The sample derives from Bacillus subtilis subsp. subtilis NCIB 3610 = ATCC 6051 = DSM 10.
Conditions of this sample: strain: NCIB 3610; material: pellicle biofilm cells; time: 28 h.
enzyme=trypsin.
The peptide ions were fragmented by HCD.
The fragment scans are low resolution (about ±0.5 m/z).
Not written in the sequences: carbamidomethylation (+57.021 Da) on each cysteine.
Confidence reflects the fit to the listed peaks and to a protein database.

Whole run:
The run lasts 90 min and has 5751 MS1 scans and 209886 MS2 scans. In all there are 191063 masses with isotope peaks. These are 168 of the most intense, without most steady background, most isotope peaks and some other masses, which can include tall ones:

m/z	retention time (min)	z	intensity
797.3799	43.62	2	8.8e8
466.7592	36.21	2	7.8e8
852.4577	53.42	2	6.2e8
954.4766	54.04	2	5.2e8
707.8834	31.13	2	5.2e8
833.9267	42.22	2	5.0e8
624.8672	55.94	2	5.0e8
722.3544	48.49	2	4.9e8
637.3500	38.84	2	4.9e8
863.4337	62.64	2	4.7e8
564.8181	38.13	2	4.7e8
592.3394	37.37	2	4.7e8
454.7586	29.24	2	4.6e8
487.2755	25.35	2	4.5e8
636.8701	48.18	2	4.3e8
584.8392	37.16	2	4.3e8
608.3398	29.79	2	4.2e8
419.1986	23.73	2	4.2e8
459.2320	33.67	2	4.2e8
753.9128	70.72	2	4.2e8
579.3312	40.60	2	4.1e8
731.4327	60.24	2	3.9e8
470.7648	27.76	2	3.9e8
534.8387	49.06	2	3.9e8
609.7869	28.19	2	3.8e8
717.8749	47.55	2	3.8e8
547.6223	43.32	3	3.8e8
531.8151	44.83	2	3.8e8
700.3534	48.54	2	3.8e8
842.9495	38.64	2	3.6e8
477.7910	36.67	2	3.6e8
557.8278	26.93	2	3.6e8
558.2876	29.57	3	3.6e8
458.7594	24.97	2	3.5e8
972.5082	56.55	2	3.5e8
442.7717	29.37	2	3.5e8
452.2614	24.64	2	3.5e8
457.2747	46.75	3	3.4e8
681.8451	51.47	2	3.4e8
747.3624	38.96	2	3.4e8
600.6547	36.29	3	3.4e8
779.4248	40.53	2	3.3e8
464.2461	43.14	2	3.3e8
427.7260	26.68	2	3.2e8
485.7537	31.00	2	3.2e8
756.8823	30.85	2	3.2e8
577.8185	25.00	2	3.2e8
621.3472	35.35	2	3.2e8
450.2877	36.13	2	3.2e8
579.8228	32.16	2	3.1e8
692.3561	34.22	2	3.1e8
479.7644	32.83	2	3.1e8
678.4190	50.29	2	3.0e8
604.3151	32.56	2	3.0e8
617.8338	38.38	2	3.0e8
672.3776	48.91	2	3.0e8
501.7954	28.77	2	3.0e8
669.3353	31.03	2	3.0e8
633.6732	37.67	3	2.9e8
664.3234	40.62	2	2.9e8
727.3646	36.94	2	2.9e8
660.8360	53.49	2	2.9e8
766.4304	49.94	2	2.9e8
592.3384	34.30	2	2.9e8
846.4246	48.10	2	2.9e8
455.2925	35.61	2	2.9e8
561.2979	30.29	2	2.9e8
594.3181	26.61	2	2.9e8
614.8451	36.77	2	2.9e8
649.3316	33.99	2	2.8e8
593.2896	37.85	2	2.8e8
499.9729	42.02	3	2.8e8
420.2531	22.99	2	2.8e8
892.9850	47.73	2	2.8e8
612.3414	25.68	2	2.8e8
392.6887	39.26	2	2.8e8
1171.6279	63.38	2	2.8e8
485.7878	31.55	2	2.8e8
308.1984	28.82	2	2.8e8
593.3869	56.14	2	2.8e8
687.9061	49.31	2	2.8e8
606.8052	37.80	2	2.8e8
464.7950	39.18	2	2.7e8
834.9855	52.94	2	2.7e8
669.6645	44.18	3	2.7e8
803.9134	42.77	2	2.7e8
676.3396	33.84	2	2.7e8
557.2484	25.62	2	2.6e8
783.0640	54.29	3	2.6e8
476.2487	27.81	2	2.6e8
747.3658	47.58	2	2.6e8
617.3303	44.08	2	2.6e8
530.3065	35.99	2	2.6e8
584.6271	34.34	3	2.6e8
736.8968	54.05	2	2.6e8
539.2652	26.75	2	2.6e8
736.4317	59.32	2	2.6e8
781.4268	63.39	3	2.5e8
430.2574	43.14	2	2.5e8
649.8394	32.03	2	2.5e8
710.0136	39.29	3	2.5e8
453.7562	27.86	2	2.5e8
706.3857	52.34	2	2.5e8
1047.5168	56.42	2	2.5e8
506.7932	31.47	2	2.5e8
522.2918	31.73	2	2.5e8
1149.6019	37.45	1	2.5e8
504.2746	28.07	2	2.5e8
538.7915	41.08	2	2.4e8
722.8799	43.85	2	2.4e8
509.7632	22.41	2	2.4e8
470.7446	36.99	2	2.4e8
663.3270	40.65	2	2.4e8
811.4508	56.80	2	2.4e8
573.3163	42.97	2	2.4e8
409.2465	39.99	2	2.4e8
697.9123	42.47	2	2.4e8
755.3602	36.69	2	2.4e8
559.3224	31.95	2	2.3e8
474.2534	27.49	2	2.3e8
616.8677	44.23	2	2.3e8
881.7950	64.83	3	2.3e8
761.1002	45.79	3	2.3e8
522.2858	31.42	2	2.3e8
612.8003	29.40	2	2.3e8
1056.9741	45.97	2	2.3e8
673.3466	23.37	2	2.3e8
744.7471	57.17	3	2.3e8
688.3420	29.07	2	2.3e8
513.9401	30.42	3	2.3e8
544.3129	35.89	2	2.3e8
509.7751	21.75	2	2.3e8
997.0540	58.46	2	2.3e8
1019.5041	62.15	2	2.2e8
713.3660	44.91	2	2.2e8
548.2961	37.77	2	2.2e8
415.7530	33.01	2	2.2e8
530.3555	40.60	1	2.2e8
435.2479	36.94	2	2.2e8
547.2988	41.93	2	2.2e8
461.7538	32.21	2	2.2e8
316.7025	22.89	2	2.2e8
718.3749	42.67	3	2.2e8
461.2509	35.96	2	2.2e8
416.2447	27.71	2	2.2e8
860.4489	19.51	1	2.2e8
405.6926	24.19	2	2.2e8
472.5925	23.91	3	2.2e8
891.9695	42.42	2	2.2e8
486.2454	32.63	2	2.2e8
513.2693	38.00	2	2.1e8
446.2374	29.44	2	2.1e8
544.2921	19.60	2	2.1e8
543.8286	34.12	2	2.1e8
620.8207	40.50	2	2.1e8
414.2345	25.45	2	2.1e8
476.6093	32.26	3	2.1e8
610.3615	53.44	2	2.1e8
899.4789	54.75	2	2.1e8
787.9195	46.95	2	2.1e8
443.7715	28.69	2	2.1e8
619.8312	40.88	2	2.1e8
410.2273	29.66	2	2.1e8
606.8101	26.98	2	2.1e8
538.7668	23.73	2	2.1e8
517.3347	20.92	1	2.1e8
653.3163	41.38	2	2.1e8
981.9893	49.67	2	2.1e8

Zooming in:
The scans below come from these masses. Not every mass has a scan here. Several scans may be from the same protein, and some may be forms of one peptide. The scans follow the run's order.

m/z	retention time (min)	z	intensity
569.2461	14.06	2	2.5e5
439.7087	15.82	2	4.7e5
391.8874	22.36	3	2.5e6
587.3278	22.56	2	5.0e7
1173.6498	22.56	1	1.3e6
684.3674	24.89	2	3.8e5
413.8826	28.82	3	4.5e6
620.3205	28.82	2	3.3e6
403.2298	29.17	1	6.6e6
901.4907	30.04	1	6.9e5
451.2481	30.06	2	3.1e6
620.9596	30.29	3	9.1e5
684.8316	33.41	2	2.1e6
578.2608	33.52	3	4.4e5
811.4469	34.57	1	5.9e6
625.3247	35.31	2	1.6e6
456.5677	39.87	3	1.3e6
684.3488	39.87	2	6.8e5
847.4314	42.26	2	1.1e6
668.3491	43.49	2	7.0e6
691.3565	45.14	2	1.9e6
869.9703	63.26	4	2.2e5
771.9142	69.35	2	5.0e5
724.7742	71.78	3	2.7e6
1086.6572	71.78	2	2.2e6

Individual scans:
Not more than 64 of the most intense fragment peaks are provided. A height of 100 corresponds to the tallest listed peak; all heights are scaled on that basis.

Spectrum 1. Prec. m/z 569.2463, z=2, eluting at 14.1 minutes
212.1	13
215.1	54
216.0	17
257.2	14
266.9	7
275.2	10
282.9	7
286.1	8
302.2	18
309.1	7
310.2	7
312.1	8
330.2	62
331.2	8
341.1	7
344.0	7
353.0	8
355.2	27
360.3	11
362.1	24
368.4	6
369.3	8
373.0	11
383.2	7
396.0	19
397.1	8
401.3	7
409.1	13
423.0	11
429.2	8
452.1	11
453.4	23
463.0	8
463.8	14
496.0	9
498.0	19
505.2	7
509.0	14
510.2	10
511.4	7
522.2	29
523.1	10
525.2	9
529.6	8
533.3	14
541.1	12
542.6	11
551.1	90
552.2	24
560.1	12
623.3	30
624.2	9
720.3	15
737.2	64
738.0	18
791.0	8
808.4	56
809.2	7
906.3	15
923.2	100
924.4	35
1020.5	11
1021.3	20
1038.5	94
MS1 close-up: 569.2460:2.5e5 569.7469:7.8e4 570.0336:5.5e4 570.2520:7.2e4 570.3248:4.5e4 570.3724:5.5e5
Fragment annotation: 923.2: y8 | 1038.5: y9 | 737.2: y6 | 330.2: b3 | 808.4: y7 | 215.1: b2 | 924.4: y8 iso1 | 623.3: y5 | 522.2: y4 | 362.1: y3 | 1021.3: y9-NH3 | 738.0: y6 iso1 | 302.2: a3 | 720.3: y6-NH3 | 257.2: y2-H2O | 560.1: p-H2O^2 | 1020.5: y9-H2O | 523.1: y4 iso1 | 275.2: y2 | 624.2: y5 iso1 | 369.3: y6^2 | 312.1: b3-H2O or y5^2 | 383.2: b4-H2O | 505.2: y4-NH3 | 401.3: b4
Sequence: VDDANTCSQK (99%)
From: HTH-type transcriptional regulator YtlI (ytlI, O35038)

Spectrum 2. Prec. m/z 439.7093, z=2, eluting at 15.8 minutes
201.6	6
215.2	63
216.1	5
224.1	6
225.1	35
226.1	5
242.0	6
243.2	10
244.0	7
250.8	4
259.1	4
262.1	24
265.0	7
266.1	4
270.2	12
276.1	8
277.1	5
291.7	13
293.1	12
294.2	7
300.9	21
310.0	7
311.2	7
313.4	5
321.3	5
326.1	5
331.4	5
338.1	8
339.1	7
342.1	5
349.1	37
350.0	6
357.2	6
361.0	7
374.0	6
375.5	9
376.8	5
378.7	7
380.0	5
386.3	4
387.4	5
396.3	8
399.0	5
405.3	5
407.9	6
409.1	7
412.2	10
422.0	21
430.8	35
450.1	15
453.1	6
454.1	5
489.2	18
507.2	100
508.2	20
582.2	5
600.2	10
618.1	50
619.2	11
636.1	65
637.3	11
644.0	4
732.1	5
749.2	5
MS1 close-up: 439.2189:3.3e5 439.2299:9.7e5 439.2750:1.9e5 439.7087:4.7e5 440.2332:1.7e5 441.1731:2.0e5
Fragment annotation: 507.2: y5 | 636.1: y6 | 215.2: a2 | 349.1: y3 | 430.8: p-H2O^2 | 225.1: b2-H2O | 262.1: y2 | 508.2: y5 iso1 | 489.2: y5-H2O | 450.1: y4 | 637.3: y6 iso1 | 243.2: b2 | 375.5: y7^2 | 350.0: y3 iso1 | 749.2: y7
Sequence: ELEGTSDK (99%)
From: HTH-type transcriptional regulator YtlI (ytlI, O35038)

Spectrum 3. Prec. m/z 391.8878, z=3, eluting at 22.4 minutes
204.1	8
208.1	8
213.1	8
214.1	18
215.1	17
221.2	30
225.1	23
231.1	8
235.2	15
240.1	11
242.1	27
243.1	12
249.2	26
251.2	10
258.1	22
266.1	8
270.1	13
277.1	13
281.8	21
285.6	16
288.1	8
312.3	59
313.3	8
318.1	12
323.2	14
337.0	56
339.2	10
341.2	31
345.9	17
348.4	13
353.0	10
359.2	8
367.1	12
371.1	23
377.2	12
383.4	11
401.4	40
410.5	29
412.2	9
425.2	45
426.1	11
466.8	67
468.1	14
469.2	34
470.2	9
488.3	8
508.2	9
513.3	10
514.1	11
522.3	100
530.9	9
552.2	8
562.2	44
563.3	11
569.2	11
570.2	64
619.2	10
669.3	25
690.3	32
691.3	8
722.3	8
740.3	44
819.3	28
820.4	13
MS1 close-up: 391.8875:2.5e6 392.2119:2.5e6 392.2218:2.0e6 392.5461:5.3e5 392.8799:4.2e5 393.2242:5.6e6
Fragment annotation: 466.8: y7^2 | 312.3: y2 | 425.2: y3 | 562.2: y4 | 690.3: y5 | 819.3: y6 | 242.1: b2 | 281.8: y4^2 | 214.1: a2 | 345.9: y5^2 | 820.4: y6 iso1 | 426.1: y3 iso1 | 563.3: y4 iso1 | 530.9: y8^2 | 691.3: y5 iso1 | 231.1: y5^3
Sequence: LQIEQHLHR (99%)
From: HTH-type transcriptional regulator YtlI (ytlI, O35038)

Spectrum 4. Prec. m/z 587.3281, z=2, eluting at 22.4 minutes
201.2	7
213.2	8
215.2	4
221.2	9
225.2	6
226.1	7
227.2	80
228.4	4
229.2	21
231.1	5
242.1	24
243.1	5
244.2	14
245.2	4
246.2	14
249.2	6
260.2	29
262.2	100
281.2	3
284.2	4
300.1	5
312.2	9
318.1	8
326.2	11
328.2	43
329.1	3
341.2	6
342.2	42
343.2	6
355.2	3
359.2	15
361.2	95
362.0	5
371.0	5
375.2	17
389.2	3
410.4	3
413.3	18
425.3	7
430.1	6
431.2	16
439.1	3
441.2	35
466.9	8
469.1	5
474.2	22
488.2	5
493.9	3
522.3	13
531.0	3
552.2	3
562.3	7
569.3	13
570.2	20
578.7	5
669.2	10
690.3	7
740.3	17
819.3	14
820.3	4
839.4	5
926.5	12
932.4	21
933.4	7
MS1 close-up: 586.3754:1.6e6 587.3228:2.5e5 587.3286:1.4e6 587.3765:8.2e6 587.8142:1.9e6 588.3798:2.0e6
Same neutral mass as scan 3, in a different charge state and at about the same time. The peaks in common include that scan's b2, y2, y3, y4, y5 and y6.
Fragment annotation: 242.1: b2 | 932.4: y7 | 375.2: b6^2 | 819.3: y6 | 312.2: y2 | 690.3: y5 | 562.3: y4 | 933.4: y7 iso1 | 425.3: y3 | 225.2: b2-NH3 | 820.3: y6 iso1 | 355.2: b3
Sequence: LQIEQHLHR (90%)
From: HTH-type transcriptional regulator YtlI (ytlI, O35038)

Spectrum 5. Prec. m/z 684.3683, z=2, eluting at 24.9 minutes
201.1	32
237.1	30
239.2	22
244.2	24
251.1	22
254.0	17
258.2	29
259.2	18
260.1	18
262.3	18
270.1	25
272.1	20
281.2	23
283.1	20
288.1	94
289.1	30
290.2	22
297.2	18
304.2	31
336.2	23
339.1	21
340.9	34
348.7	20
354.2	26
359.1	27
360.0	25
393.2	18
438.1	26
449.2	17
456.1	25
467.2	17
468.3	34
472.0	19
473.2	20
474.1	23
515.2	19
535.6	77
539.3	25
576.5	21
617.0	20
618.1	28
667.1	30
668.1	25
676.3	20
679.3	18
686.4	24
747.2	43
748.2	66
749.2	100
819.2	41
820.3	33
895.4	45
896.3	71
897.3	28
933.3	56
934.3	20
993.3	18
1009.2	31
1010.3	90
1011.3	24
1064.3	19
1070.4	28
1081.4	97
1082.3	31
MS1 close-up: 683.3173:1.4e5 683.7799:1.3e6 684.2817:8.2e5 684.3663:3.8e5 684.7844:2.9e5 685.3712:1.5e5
Fragment annotation: 535.6: y9^2 | 819.2: y7 | 468.3: b9^2 | 304.2: y2 | 281.2: b3-H2O
Sequence: KAVHLSDLAEER (65%)
From: HTH-type transcriptional regulator YtlI (ytlI, O35038), if the peptide is right

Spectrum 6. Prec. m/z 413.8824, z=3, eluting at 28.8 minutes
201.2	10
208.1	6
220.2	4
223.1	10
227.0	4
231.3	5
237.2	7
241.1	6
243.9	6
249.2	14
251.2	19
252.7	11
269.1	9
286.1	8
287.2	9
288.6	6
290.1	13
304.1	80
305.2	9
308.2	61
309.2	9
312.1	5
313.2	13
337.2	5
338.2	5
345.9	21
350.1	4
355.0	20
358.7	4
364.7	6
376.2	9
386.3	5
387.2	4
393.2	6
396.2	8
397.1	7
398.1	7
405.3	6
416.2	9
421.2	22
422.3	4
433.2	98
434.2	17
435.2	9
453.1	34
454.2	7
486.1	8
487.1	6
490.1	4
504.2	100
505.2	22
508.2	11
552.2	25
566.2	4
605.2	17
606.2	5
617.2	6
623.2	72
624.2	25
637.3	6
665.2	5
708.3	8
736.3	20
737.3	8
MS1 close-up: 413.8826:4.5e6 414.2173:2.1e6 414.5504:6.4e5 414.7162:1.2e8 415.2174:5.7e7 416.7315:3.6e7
Fragment annotation: 504.2: y4 | 433.2: y3 | 304.1: y2 | 623.2: b6 | 308.2: b3 | 624.2: b6 iso1 | 421.2: b4 | 505.2: y4 iso1 | 736.3: b7 | 434.2: y3 iso1 | 605.2: b6-H2O | 290.1: b3-H2O | 252.7: y4^2 | 508.2: b5 | 286.1: y2-H2O | 737.3: b7 iso1 | 617.2: y5 | 606.2: b6-H2O iso1 | 312.1: b6^2 | 422.3: b4 iso1
Sequence: AVHLSDLAEER (99%)
From: HTH-type transcriptional regulator YtlI (ytlI, O35038)

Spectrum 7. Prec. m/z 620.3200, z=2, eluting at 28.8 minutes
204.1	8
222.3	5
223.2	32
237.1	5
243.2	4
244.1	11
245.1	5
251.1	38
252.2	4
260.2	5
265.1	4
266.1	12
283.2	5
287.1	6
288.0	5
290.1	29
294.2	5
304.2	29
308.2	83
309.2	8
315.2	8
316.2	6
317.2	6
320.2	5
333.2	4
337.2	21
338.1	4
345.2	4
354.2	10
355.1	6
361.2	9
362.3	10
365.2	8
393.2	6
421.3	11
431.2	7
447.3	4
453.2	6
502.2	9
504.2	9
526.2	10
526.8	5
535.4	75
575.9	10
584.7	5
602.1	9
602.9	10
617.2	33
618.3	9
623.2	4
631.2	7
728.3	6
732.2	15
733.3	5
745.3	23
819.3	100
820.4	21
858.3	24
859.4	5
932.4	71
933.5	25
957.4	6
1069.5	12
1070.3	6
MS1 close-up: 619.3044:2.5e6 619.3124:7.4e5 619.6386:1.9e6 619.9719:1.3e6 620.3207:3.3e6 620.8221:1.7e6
Same neutral mass as scan 6, in a different charge state and at about the same time. The peaks in common include scan 6's b3, b4, b6, y2, y4 and y5.
Fragment annotation: 819.3: y7 | 308.2: b3 | 535.4: y9^2 | 932.4: y8 | 617.2: y5 | 304.2: y2 | 290.1: b3-H2O | 933.5: y8 iso1 | 820.4: y7 iso1 | 732.2: y6 | 1069.5: y9 | 421.3: b4 | 575.9: y10-H2O^2 | 618.3: y5 iso1 | 504.2: y4 | 393.2: a4 | 287.1: y2-NH3 | 1070.3: y9 iso1 | 733.3: y6 iso1 | 623.2: b6
Sequence: AVHLSDLAEER (99%)
From: HTH-type transcriptional regulator YtlI (ytlI, O35038)

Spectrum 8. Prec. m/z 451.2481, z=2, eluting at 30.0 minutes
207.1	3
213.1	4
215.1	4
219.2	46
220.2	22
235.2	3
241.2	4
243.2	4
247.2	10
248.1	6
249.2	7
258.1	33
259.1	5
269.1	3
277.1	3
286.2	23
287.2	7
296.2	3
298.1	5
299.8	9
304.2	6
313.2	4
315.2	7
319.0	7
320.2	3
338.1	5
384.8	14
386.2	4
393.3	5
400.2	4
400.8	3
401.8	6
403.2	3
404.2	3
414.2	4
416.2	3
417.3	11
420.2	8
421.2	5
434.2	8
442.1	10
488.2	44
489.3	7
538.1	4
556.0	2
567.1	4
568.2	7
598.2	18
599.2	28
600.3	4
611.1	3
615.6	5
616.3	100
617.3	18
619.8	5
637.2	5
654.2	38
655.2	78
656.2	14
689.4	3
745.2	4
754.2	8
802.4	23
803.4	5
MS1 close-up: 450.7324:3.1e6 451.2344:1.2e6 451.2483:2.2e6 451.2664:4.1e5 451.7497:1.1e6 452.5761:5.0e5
Fragment annotation: 616.3: y5 | 488.2: y4 | 258.1: a2 | 599.2: y5-NH3 | 802.4: y6 | 286.2: b2 | 617.3: y5 iso1 | 598.2: b5 | 417.3: y3 | 442.1: p-H2O^2 | 489.3: y4 iso1 | 304.2: y2 | 803.4: y6 iso1 | 386.2: a3 | 400.2: y3-NH3 | 600.3: y5-NH3 iso1 | 414.2: b3
Sequence: VWQALER (99%)
From: Methylated-DNA--protein-cysteine methyltransferase, constitutive (ogt, P11742)

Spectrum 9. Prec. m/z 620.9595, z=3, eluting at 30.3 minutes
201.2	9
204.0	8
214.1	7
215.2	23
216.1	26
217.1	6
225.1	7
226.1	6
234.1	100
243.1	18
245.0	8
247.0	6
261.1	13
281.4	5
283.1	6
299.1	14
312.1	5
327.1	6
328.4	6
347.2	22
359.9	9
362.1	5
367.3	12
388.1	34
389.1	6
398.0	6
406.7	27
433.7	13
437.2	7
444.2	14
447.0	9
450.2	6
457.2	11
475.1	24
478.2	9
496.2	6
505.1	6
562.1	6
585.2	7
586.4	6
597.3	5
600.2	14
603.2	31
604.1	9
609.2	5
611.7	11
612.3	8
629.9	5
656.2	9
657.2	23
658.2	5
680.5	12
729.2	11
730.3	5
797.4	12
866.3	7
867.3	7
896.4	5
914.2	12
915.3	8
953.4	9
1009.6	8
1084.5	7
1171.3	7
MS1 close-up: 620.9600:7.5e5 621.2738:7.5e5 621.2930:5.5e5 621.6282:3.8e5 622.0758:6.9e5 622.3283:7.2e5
Fragment annotation: 603.2: b5 | 243.1: b2-NH3 | 600.2: y4 | 433.7: y6^2 | 680.5: y11^2 | 729.2: y5 | 953.4: y7 | 604.1: b5 iso1 | 1084.5: y8 | 1171.3: y9 | 585.2: b5-H2O | 437.2: y3 | 866.3: y6 | 730.3: y5 iso1 | 629.9: y10^2
Sequence: KMELTSSMSHEYYVR (99%)
From: HTH-type transcriptional regulator YtlI (ytlI, O35038)

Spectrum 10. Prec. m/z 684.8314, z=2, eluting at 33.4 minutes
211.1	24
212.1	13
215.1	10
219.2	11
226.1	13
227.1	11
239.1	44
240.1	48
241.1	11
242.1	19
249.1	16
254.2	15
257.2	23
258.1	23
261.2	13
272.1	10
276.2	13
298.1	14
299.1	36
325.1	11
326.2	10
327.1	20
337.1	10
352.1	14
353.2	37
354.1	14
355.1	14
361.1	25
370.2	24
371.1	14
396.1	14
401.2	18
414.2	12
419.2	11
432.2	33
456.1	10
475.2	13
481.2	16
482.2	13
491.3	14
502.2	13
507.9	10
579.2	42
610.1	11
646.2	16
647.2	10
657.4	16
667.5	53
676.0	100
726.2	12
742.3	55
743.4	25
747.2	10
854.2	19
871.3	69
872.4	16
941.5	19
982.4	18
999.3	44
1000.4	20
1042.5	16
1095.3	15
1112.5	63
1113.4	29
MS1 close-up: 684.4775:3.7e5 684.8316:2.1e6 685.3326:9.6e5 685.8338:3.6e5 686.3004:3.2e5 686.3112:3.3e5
Fragment annotation: 676.0: p-H2O^2 | 871.3: y7 | 1112.5: y9 | 742.3: y6 | 240.1: b2-NH3 | 999.3: y8 | 239.1: b2-H2O | 579.2: y5 | 353.2: b3-NH3 | 432.2: y4 | 1113.4: y9 iso1 | 743.4: y6 iso1 | 361.1: y3 | 370.2: b3 | 257.2: b2 | 1000.4: y8 iso1 | 982.4: y8-NH3 | 481.2: b4-NH3 | 872.4: y7 iso1 | 352.1: b3-H2O | 414.2: y4-H2O
Sequence: QQLQEYFAGER (99%)
From: Methylated-DNA--protein-cysteine methyltransferase, constitutive (ogt, P11742)

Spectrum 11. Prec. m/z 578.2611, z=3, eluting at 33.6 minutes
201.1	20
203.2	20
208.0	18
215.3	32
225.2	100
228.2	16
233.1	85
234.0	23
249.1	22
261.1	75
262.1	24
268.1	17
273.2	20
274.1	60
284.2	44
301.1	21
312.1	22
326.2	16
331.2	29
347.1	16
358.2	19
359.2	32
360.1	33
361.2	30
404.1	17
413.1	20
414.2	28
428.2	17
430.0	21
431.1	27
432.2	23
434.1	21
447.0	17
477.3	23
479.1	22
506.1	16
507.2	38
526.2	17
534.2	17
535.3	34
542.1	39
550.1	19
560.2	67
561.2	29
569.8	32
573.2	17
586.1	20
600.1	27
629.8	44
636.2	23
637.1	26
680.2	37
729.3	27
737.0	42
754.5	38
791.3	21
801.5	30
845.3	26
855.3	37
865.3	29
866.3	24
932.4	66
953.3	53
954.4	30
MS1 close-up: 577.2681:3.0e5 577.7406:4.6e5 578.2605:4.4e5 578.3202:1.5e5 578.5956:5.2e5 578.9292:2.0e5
Relative to scan 9, this peptide measures about 128.10 Da lighter. Shared peaks include that scan's y4, y5, y7, y10^2 and y11^2.
Fragment annotation: 233.1: a2 | 261.1: b2 | 274.1: y2 | 953.3: y7 | 629.8: y10^2 | 737.0: y12^2 | 680.2: y11^2 | 801.5: y13^2 | 954.4: y7 iso1 | 729.3: y5 | 600.1: y4 | 477.3: y7^2 | 586.1: y9^2
Sequence: MELTSSMSHEYYVR (99%)
From: HTH-type transcriptional regulator YtlI (ytlI, O35038)

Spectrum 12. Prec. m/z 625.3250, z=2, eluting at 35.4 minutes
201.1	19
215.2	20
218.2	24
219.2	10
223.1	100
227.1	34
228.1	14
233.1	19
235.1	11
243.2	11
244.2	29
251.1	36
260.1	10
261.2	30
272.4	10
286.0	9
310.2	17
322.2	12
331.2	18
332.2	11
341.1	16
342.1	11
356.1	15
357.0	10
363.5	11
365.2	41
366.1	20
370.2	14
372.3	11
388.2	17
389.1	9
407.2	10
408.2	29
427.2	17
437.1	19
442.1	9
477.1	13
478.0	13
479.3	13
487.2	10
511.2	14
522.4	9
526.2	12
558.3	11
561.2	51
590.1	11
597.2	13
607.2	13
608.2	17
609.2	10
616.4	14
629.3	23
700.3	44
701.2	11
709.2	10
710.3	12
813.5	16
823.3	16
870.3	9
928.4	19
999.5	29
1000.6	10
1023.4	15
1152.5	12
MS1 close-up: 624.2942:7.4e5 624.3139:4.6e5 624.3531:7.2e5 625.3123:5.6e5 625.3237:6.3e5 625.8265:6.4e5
Fragment annotation: 223.1: a2 | 700.3: y8 | 251.1: b2 | 227.1: y2-NH3 | 999.5: y11 | 244.2: y2 | 629.3: y7 | 437.1: b4 | 928.4: y10 | 233.1: b2-H2O | 331.2: y3 | 388.2: y4 | 813.5: y9 | 370.2: y4-H2O | 616.4: p-H2O^2 | 322.2: b3 | 701.2: y8 iso1 | 558.3: y6 | 1000.6: y11 iso1 | 487.2: y5 | 407.2: y9^2
Sequence: SYADIAAAVGSPK (99%)
From: Methylated-DNA--protein-cysteine methyltransferase, constitutive (ogt, P11742)

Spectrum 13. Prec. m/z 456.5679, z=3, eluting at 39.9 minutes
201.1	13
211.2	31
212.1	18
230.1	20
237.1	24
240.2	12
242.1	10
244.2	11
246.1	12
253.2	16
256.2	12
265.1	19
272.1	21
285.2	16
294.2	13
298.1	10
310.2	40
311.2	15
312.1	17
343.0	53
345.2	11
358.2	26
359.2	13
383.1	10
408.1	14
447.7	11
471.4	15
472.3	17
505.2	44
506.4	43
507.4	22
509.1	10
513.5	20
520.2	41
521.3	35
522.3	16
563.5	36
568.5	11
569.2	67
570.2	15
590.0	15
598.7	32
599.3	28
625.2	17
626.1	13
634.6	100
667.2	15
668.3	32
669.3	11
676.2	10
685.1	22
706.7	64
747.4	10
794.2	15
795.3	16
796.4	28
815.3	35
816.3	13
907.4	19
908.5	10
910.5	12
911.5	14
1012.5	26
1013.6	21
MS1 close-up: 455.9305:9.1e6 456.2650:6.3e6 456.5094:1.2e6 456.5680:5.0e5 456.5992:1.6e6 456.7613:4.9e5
Fragment annotation: 569.2: y4 | 343.0: b3 | 310.2: y7^3 | 815.3: y6 | 668.3: y5 | 230.1: b2 | 513.5: y8^2 | 312.1: y2 | 285.2: y4^2 | 570.2: y4 iso1 | 408.1: y6^2 | 816.3: y6 iso1 | 669.3: y5 iso1
Sequence: NDLPIFVPCHR (99%)
From: Methylated-DNA--protein-cysteine methyltransferase, constitutive (ogt, P11742)

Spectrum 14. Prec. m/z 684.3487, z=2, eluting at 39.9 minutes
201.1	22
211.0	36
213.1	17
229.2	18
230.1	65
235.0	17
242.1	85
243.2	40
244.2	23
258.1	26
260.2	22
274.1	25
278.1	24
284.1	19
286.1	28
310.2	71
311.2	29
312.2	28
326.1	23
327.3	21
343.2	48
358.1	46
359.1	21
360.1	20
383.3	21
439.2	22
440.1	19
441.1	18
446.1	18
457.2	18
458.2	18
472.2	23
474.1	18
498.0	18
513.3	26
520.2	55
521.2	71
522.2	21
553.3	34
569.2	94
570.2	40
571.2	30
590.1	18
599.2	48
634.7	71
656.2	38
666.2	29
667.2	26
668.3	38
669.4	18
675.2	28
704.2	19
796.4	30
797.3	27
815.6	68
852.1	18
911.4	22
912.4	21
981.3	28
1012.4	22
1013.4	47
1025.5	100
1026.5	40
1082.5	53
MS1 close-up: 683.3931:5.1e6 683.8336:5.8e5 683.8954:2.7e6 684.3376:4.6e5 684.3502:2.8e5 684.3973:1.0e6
The same neutral mass as scan 13, in a different charge state and at about the same time. Shared peaks include that scan's b2, b3, y2, y4, y5 and y8^2.
Fragment annotation: 1025.5: y8 | 569.2: y4 | 230.1: b2 | 343.2: b3 | 1026.5: y8 iso1 | 570.2: y4 iso1 | 668.3: y5 | 553.3: b5 | 312.2: y2 | 513.3: y8^2 | 472.2: y3 | 326.1: b3-NH3 | 669.4: y5 iso1
Sequence: NDLPIFVPCHR (99%)
From: Methylated-DNA--protein-cysteine methyltransferase, constitutive (ogt, P11742)

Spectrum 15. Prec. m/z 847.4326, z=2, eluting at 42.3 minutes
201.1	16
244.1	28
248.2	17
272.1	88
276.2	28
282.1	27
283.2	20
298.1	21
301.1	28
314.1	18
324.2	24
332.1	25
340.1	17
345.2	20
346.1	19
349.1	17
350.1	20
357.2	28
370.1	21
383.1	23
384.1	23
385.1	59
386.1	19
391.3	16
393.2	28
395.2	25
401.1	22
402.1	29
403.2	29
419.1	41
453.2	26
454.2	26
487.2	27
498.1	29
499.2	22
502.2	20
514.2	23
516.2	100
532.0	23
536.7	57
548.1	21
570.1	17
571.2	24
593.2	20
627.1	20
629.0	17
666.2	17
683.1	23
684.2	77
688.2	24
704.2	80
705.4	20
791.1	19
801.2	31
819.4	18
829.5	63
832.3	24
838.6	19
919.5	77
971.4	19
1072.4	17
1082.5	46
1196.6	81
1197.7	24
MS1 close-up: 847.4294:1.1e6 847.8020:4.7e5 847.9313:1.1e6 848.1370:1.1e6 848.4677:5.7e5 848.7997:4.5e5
Fragment annotation: 272.1: b3 | 1196.6: y10 | 704.2: y6 | 919.5: y8 | 385.1: b4 | 1082.5: y9 | 498.1: b5 | 244.1: a3 | 357.2: a4 | 393.2: y3 | 1197.7: y10 iso1 | 832.3: y7 | 705.4: y6 iso1 | 386.1: b4 iso1 | 838.6: p-H2O^2
Sequence: AAEILNYSQPTISMR (99%)
From: HTH-type transcriptional regulator YtlI (ytlI, O35038)

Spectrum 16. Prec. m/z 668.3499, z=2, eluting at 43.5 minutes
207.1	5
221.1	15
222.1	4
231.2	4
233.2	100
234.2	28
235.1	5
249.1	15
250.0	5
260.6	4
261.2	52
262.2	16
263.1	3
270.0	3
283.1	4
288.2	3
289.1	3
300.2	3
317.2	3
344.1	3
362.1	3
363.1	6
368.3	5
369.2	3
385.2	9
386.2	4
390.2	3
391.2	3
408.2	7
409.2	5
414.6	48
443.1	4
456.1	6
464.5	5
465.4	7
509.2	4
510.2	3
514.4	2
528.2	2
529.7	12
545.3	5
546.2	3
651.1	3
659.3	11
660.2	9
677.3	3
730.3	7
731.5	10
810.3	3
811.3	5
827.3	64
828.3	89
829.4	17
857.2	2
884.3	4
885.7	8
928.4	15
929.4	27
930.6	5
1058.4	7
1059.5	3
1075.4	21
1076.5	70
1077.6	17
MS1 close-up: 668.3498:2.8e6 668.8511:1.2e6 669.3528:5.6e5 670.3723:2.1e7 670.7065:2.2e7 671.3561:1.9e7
Fragment annotation: 233.2: a2 | 827.3: y7 | 261.2: b2 | 414.6: y7^2 | 1075.4: y9 | 928.4: y8 | 385.2: y3 | 730.3: y6 | 408.2: b3 | 1058.4: y9-NH3 | 545.3: y4 | 368.3: y3-NH3 | 509.2: b4 | 390.2: b3-H2O | 810.3: y7-NH3 | 677.3: b6 | 1059.5: y9-NH3 iso1 | 288.2: y2 | 528.2: y4-NH3
Sequence: FIFTPANCPIR (99%)
From: HTH-type transcriptional regulator YtlI (ytlI, O35038)

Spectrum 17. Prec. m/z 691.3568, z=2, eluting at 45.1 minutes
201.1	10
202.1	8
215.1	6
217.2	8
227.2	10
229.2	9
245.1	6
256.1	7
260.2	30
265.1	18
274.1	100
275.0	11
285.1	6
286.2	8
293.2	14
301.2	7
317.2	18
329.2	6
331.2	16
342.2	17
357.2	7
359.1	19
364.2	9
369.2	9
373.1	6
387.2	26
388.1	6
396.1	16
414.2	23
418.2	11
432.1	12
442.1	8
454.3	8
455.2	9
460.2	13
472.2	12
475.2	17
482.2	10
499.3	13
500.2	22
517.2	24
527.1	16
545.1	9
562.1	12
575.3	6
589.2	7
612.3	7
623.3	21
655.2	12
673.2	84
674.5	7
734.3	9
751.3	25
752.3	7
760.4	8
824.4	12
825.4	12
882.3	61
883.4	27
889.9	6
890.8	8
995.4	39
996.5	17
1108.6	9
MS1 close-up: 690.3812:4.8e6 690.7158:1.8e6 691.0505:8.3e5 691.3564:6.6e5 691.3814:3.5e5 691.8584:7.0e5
Fragment annotation: 274.1: b3 | 882.3: y7 | 995.4: y8 | 260.2: y2 | 883.4: y7 iso1 | 387.2: b4 | 751.3: y6 | 500.2: b5 | 623.3: y5 | 359.1: a4 | 996.5: y8 iso1 | 331.2: y3 | 460.2: y4 | 472.2: a5 | 482.2: b5-H2O | 734.3: y6-NH3 | 1108.6: y9 | 369.2: b4-H2O | 256.1: b3-H2O | 752.3: y6 iso1 | 612.3: y10^2 | 388.1: b4 iso1
Sequence: TGDLLMQYEALK (99%)
From: HTH-type transcriptional regulator YtlI (ytlI, O35038)

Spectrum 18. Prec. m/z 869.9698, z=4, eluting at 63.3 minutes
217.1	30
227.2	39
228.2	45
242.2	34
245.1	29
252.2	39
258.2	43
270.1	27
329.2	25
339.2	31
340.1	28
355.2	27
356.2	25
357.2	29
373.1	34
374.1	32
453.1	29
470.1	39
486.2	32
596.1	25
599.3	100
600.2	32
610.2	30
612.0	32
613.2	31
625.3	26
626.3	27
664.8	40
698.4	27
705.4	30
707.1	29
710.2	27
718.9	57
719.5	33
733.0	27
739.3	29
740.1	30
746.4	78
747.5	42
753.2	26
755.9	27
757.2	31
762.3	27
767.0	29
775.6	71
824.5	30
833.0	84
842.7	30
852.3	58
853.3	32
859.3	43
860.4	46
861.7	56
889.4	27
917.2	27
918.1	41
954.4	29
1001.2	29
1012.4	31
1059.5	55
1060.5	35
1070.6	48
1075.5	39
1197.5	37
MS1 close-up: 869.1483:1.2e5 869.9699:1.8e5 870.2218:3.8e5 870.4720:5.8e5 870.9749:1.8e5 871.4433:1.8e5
Fragment annotation: 599.3: y5 | 746.4: y6 | 775.6: b14^2 | 718.9: b13^2 | 1059.5: y9 | 859.3: y7 | 747.5: y6 iso1 | 1075.5: b20^2 | 1060.5: y9 iso1 | 373.1: y3 | 242.2: y2-H2O | 600.2: y5 iso1 | 612.0: b17^3 | 917.2: b17^2 | 889.4: b16^2 | 355.2: y3-H2O
Sequence: HNLSDLKEEEAGIINIGVSEPTASLIFPEILK (90%)
From: HTH-type transcriptional regulator YtlI (ytlI, O35038)

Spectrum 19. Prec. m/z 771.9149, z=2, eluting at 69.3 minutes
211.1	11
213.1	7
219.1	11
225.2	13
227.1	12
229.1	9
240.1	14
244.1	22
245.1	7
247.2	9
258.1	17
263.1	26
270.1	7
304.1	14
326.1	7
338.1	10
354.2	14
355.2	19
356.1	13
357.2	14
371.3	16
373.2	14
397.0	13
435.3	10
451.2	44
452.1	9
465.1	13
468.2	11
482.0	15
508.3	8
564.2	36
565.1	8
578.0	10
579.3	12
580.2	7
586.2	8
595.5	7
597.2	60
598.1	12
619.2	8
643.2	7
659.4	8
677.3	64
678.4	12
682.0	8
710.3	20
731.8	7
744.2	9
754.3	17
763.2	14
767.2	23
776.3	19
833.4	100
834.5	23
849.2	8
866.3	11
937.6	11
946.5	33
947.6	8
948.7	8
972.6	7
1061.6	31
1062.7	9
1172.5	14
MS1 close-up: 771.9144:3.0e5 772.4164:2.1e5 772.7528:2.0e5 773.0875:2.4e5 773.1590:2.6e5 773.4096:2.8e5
Fragment annotation: 833.4: y7 | 677.3: y5 | 597.2: b5 | 451.2: y3 | 564.2: y4 | 946.5: y8 | 1061.6: y9 | 834.5: y7 iso1 | 767.2: b7 | 710.3: b6 | 776.3: y6 | 482.0: b4 | 304.1: y2 | 354.2: b3 | 465.1: b4-NH3 | 598.1: b5 iso1 | 678.4: y5 iso1 | 866.3: b8 | 1062.7: y9 iso1 | 452.1: y3 iso1 | 565.1: y4 iso1 | 586.2: y10-H2O^2 | 947.6: y8 iso1 | 849.2: b8-NH3 | 659.4: y5-H2O | 326.1: a3 | 595.5: y10^2
Sequence: [Gln->pyro-Glu]-QLEQDLGVLLFER (99%)
From: HTH-type transcriptional regulator YtlI (ytlI, O35038)

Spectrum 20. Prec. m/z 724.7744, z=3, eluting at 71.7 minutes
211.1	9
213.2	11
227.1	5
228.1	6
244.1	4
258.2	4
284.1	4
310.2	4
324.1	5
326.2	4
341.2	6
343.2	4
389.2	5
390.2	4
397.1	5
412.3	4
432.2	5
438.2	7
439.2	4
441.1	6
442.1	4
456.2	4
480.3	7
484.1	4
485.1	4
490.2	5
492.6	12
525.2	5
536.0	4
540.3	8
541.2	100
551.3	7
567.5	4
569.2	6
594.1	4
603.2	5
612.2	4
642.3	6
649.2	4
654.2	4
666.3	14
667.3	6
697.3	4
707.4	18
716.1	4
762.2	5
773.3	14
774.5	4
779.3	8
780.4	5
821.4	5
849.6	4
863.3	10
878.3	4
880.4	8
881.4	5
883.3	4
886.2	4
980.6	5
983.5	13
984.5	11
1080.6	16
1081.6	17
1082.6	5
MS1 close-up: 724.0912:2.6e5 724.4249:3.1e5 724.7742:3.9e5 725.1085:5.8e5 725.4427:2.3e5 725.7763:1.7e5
Fragment annotation: 541.2: y10^2 | 1080.6: y10 | 773.3: y7 | 983.5: y9 | 492.6: y9^2 | 213.2: b2 | 603.2: y5 | 980.6: y18^2 | 389.2: y3 | 490.2: y4 | 878.3: b8 | 774.5: y7 iso1 | 310.2: b3
Sequence: VIPILNLDITPPIGLLTNQK (99%)
From: HTH-type transcriptional regulator YtlI (ytlI, O35038)

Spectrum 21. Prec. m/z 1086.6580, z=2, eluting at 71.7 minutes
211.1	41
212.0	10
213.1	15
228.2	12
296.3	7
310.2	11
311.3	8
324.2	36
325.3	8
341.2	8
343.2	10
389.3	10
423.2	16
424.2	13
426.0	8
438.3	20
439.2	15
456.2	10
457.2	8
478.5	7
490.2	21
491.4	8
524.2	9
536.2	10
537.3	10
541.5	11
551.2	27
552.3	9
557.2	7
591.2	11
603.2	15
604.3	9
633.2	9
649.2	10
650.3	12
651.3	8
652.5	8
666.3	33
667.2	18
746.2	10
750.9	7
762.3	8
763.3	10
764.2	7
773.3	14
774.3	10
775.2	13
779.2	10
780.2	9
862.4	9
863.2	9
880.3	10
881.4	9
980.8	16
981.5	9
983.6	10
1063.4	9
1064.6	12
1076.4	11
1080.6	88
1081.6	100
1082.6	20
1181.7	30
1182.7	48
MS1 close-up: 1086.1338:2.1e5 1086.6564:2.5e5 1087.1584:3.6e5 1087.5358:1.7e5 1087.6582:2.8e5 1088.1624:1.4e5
The same neutral mass as scan 20, at another charge and at about the same time. Recurring here: scan 20's b2, b3, y3, y4, y5, y7, y9 and y10.
Fragment annotation: 1080.6: y10 | 1181.7: y11 | 490.2: y4 | 423.2: b4 | 213.1: b2 | 603.2: y5 | 773.3: y7 | 650.3: b6 | 310.2: b3 | 389.3: y3 | 763.3: b7 | 746.2: b7-NH3 | 536.2: b5 | 983.6: y9 | 633.2: b6-NH3 | 491.4: y4 iso1 | 762.3: y14^2
Sequence: VIPILNLDITPPIGLLTNQK (99%)
From: HTH-type transcriptional regulator YtlI (ytlI, O35038)

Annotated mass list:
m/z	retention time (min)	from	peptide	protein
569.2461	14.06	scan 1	VDDANTCSQK	ytlI
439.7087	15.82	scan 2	ELEGTSDK	ytlI
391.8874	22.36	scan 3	LQIEQHLHR	ytlI
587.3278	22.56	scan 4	LQIEQHLHR	ytlI
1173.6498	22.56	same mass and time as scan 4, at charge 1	LQIEQHLHR	ytlI
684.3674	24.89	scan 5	KAVHLSDLAEER (uncertain)	ytlI, if the peptide is right
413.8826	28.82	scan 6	AVHLSDLAEER	ytlI
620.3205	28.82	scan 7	AVHLSDLAEER	ytlI
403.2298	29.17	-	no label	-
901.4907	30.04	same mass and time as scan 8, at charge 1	VWQALER	ogt
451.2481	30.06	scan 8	VWQALER	ogt
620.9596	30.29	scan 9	KMELTSSMSHEYYVR	ytlI
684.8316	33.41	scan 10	QQLQEYFAGER	ogt
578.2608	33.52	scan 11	MELTSSMSHEYYVR	ytlI
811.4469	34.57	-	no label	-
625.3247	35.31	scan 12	SYADIAAAVGSPK	ogt
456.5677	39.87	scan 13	NDLPIFVPCHR	ogt
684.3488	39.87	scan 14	NDLPIFVPCHR	ogt
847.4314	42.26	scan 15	AAEILNYSQPTISMR	ytlI
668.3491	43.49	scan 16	FIFTPANCPIR	ytlI
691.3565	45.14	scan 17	TGDLLMQYEALK	ytlI
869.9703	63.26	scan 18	HNLSDLKEEEAGIINIGVSEPTASLIFPEILK	ytlI
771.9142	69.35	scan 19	[Gln->pyro-Glu]-QLEQDLGVLLFER	ytlI
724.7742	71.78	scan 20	VIPILNLDITPPIGLLTNQK	ytlI
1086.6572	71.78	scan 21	VIPILNLDITPPIGLLTNQK	ytlI

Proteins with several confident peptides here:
- Scans 1, 2, 3, 4, 6, 7, 9, 11, 15, 16, 17, 18, 19, 20 and 21: 12 peptides of HTH-type transcriptional regulator YtlI (ytlI, O35038). These scans cover residues 21-35, 38-50, 67-110, 125-134, 179-209, 217-231, 253-272 and 297-304 of its 308 residues. Scan 5 may belong here too.
- Scans 8, 10, 12, 13 and 14: 4 peptides of Methylated-DNA--protein-cysteine methyltransferase, constitutive (ogt, P11742). These scans cover residues 56-66, 84-90, 98-110 and 122-132 of its 165 residues.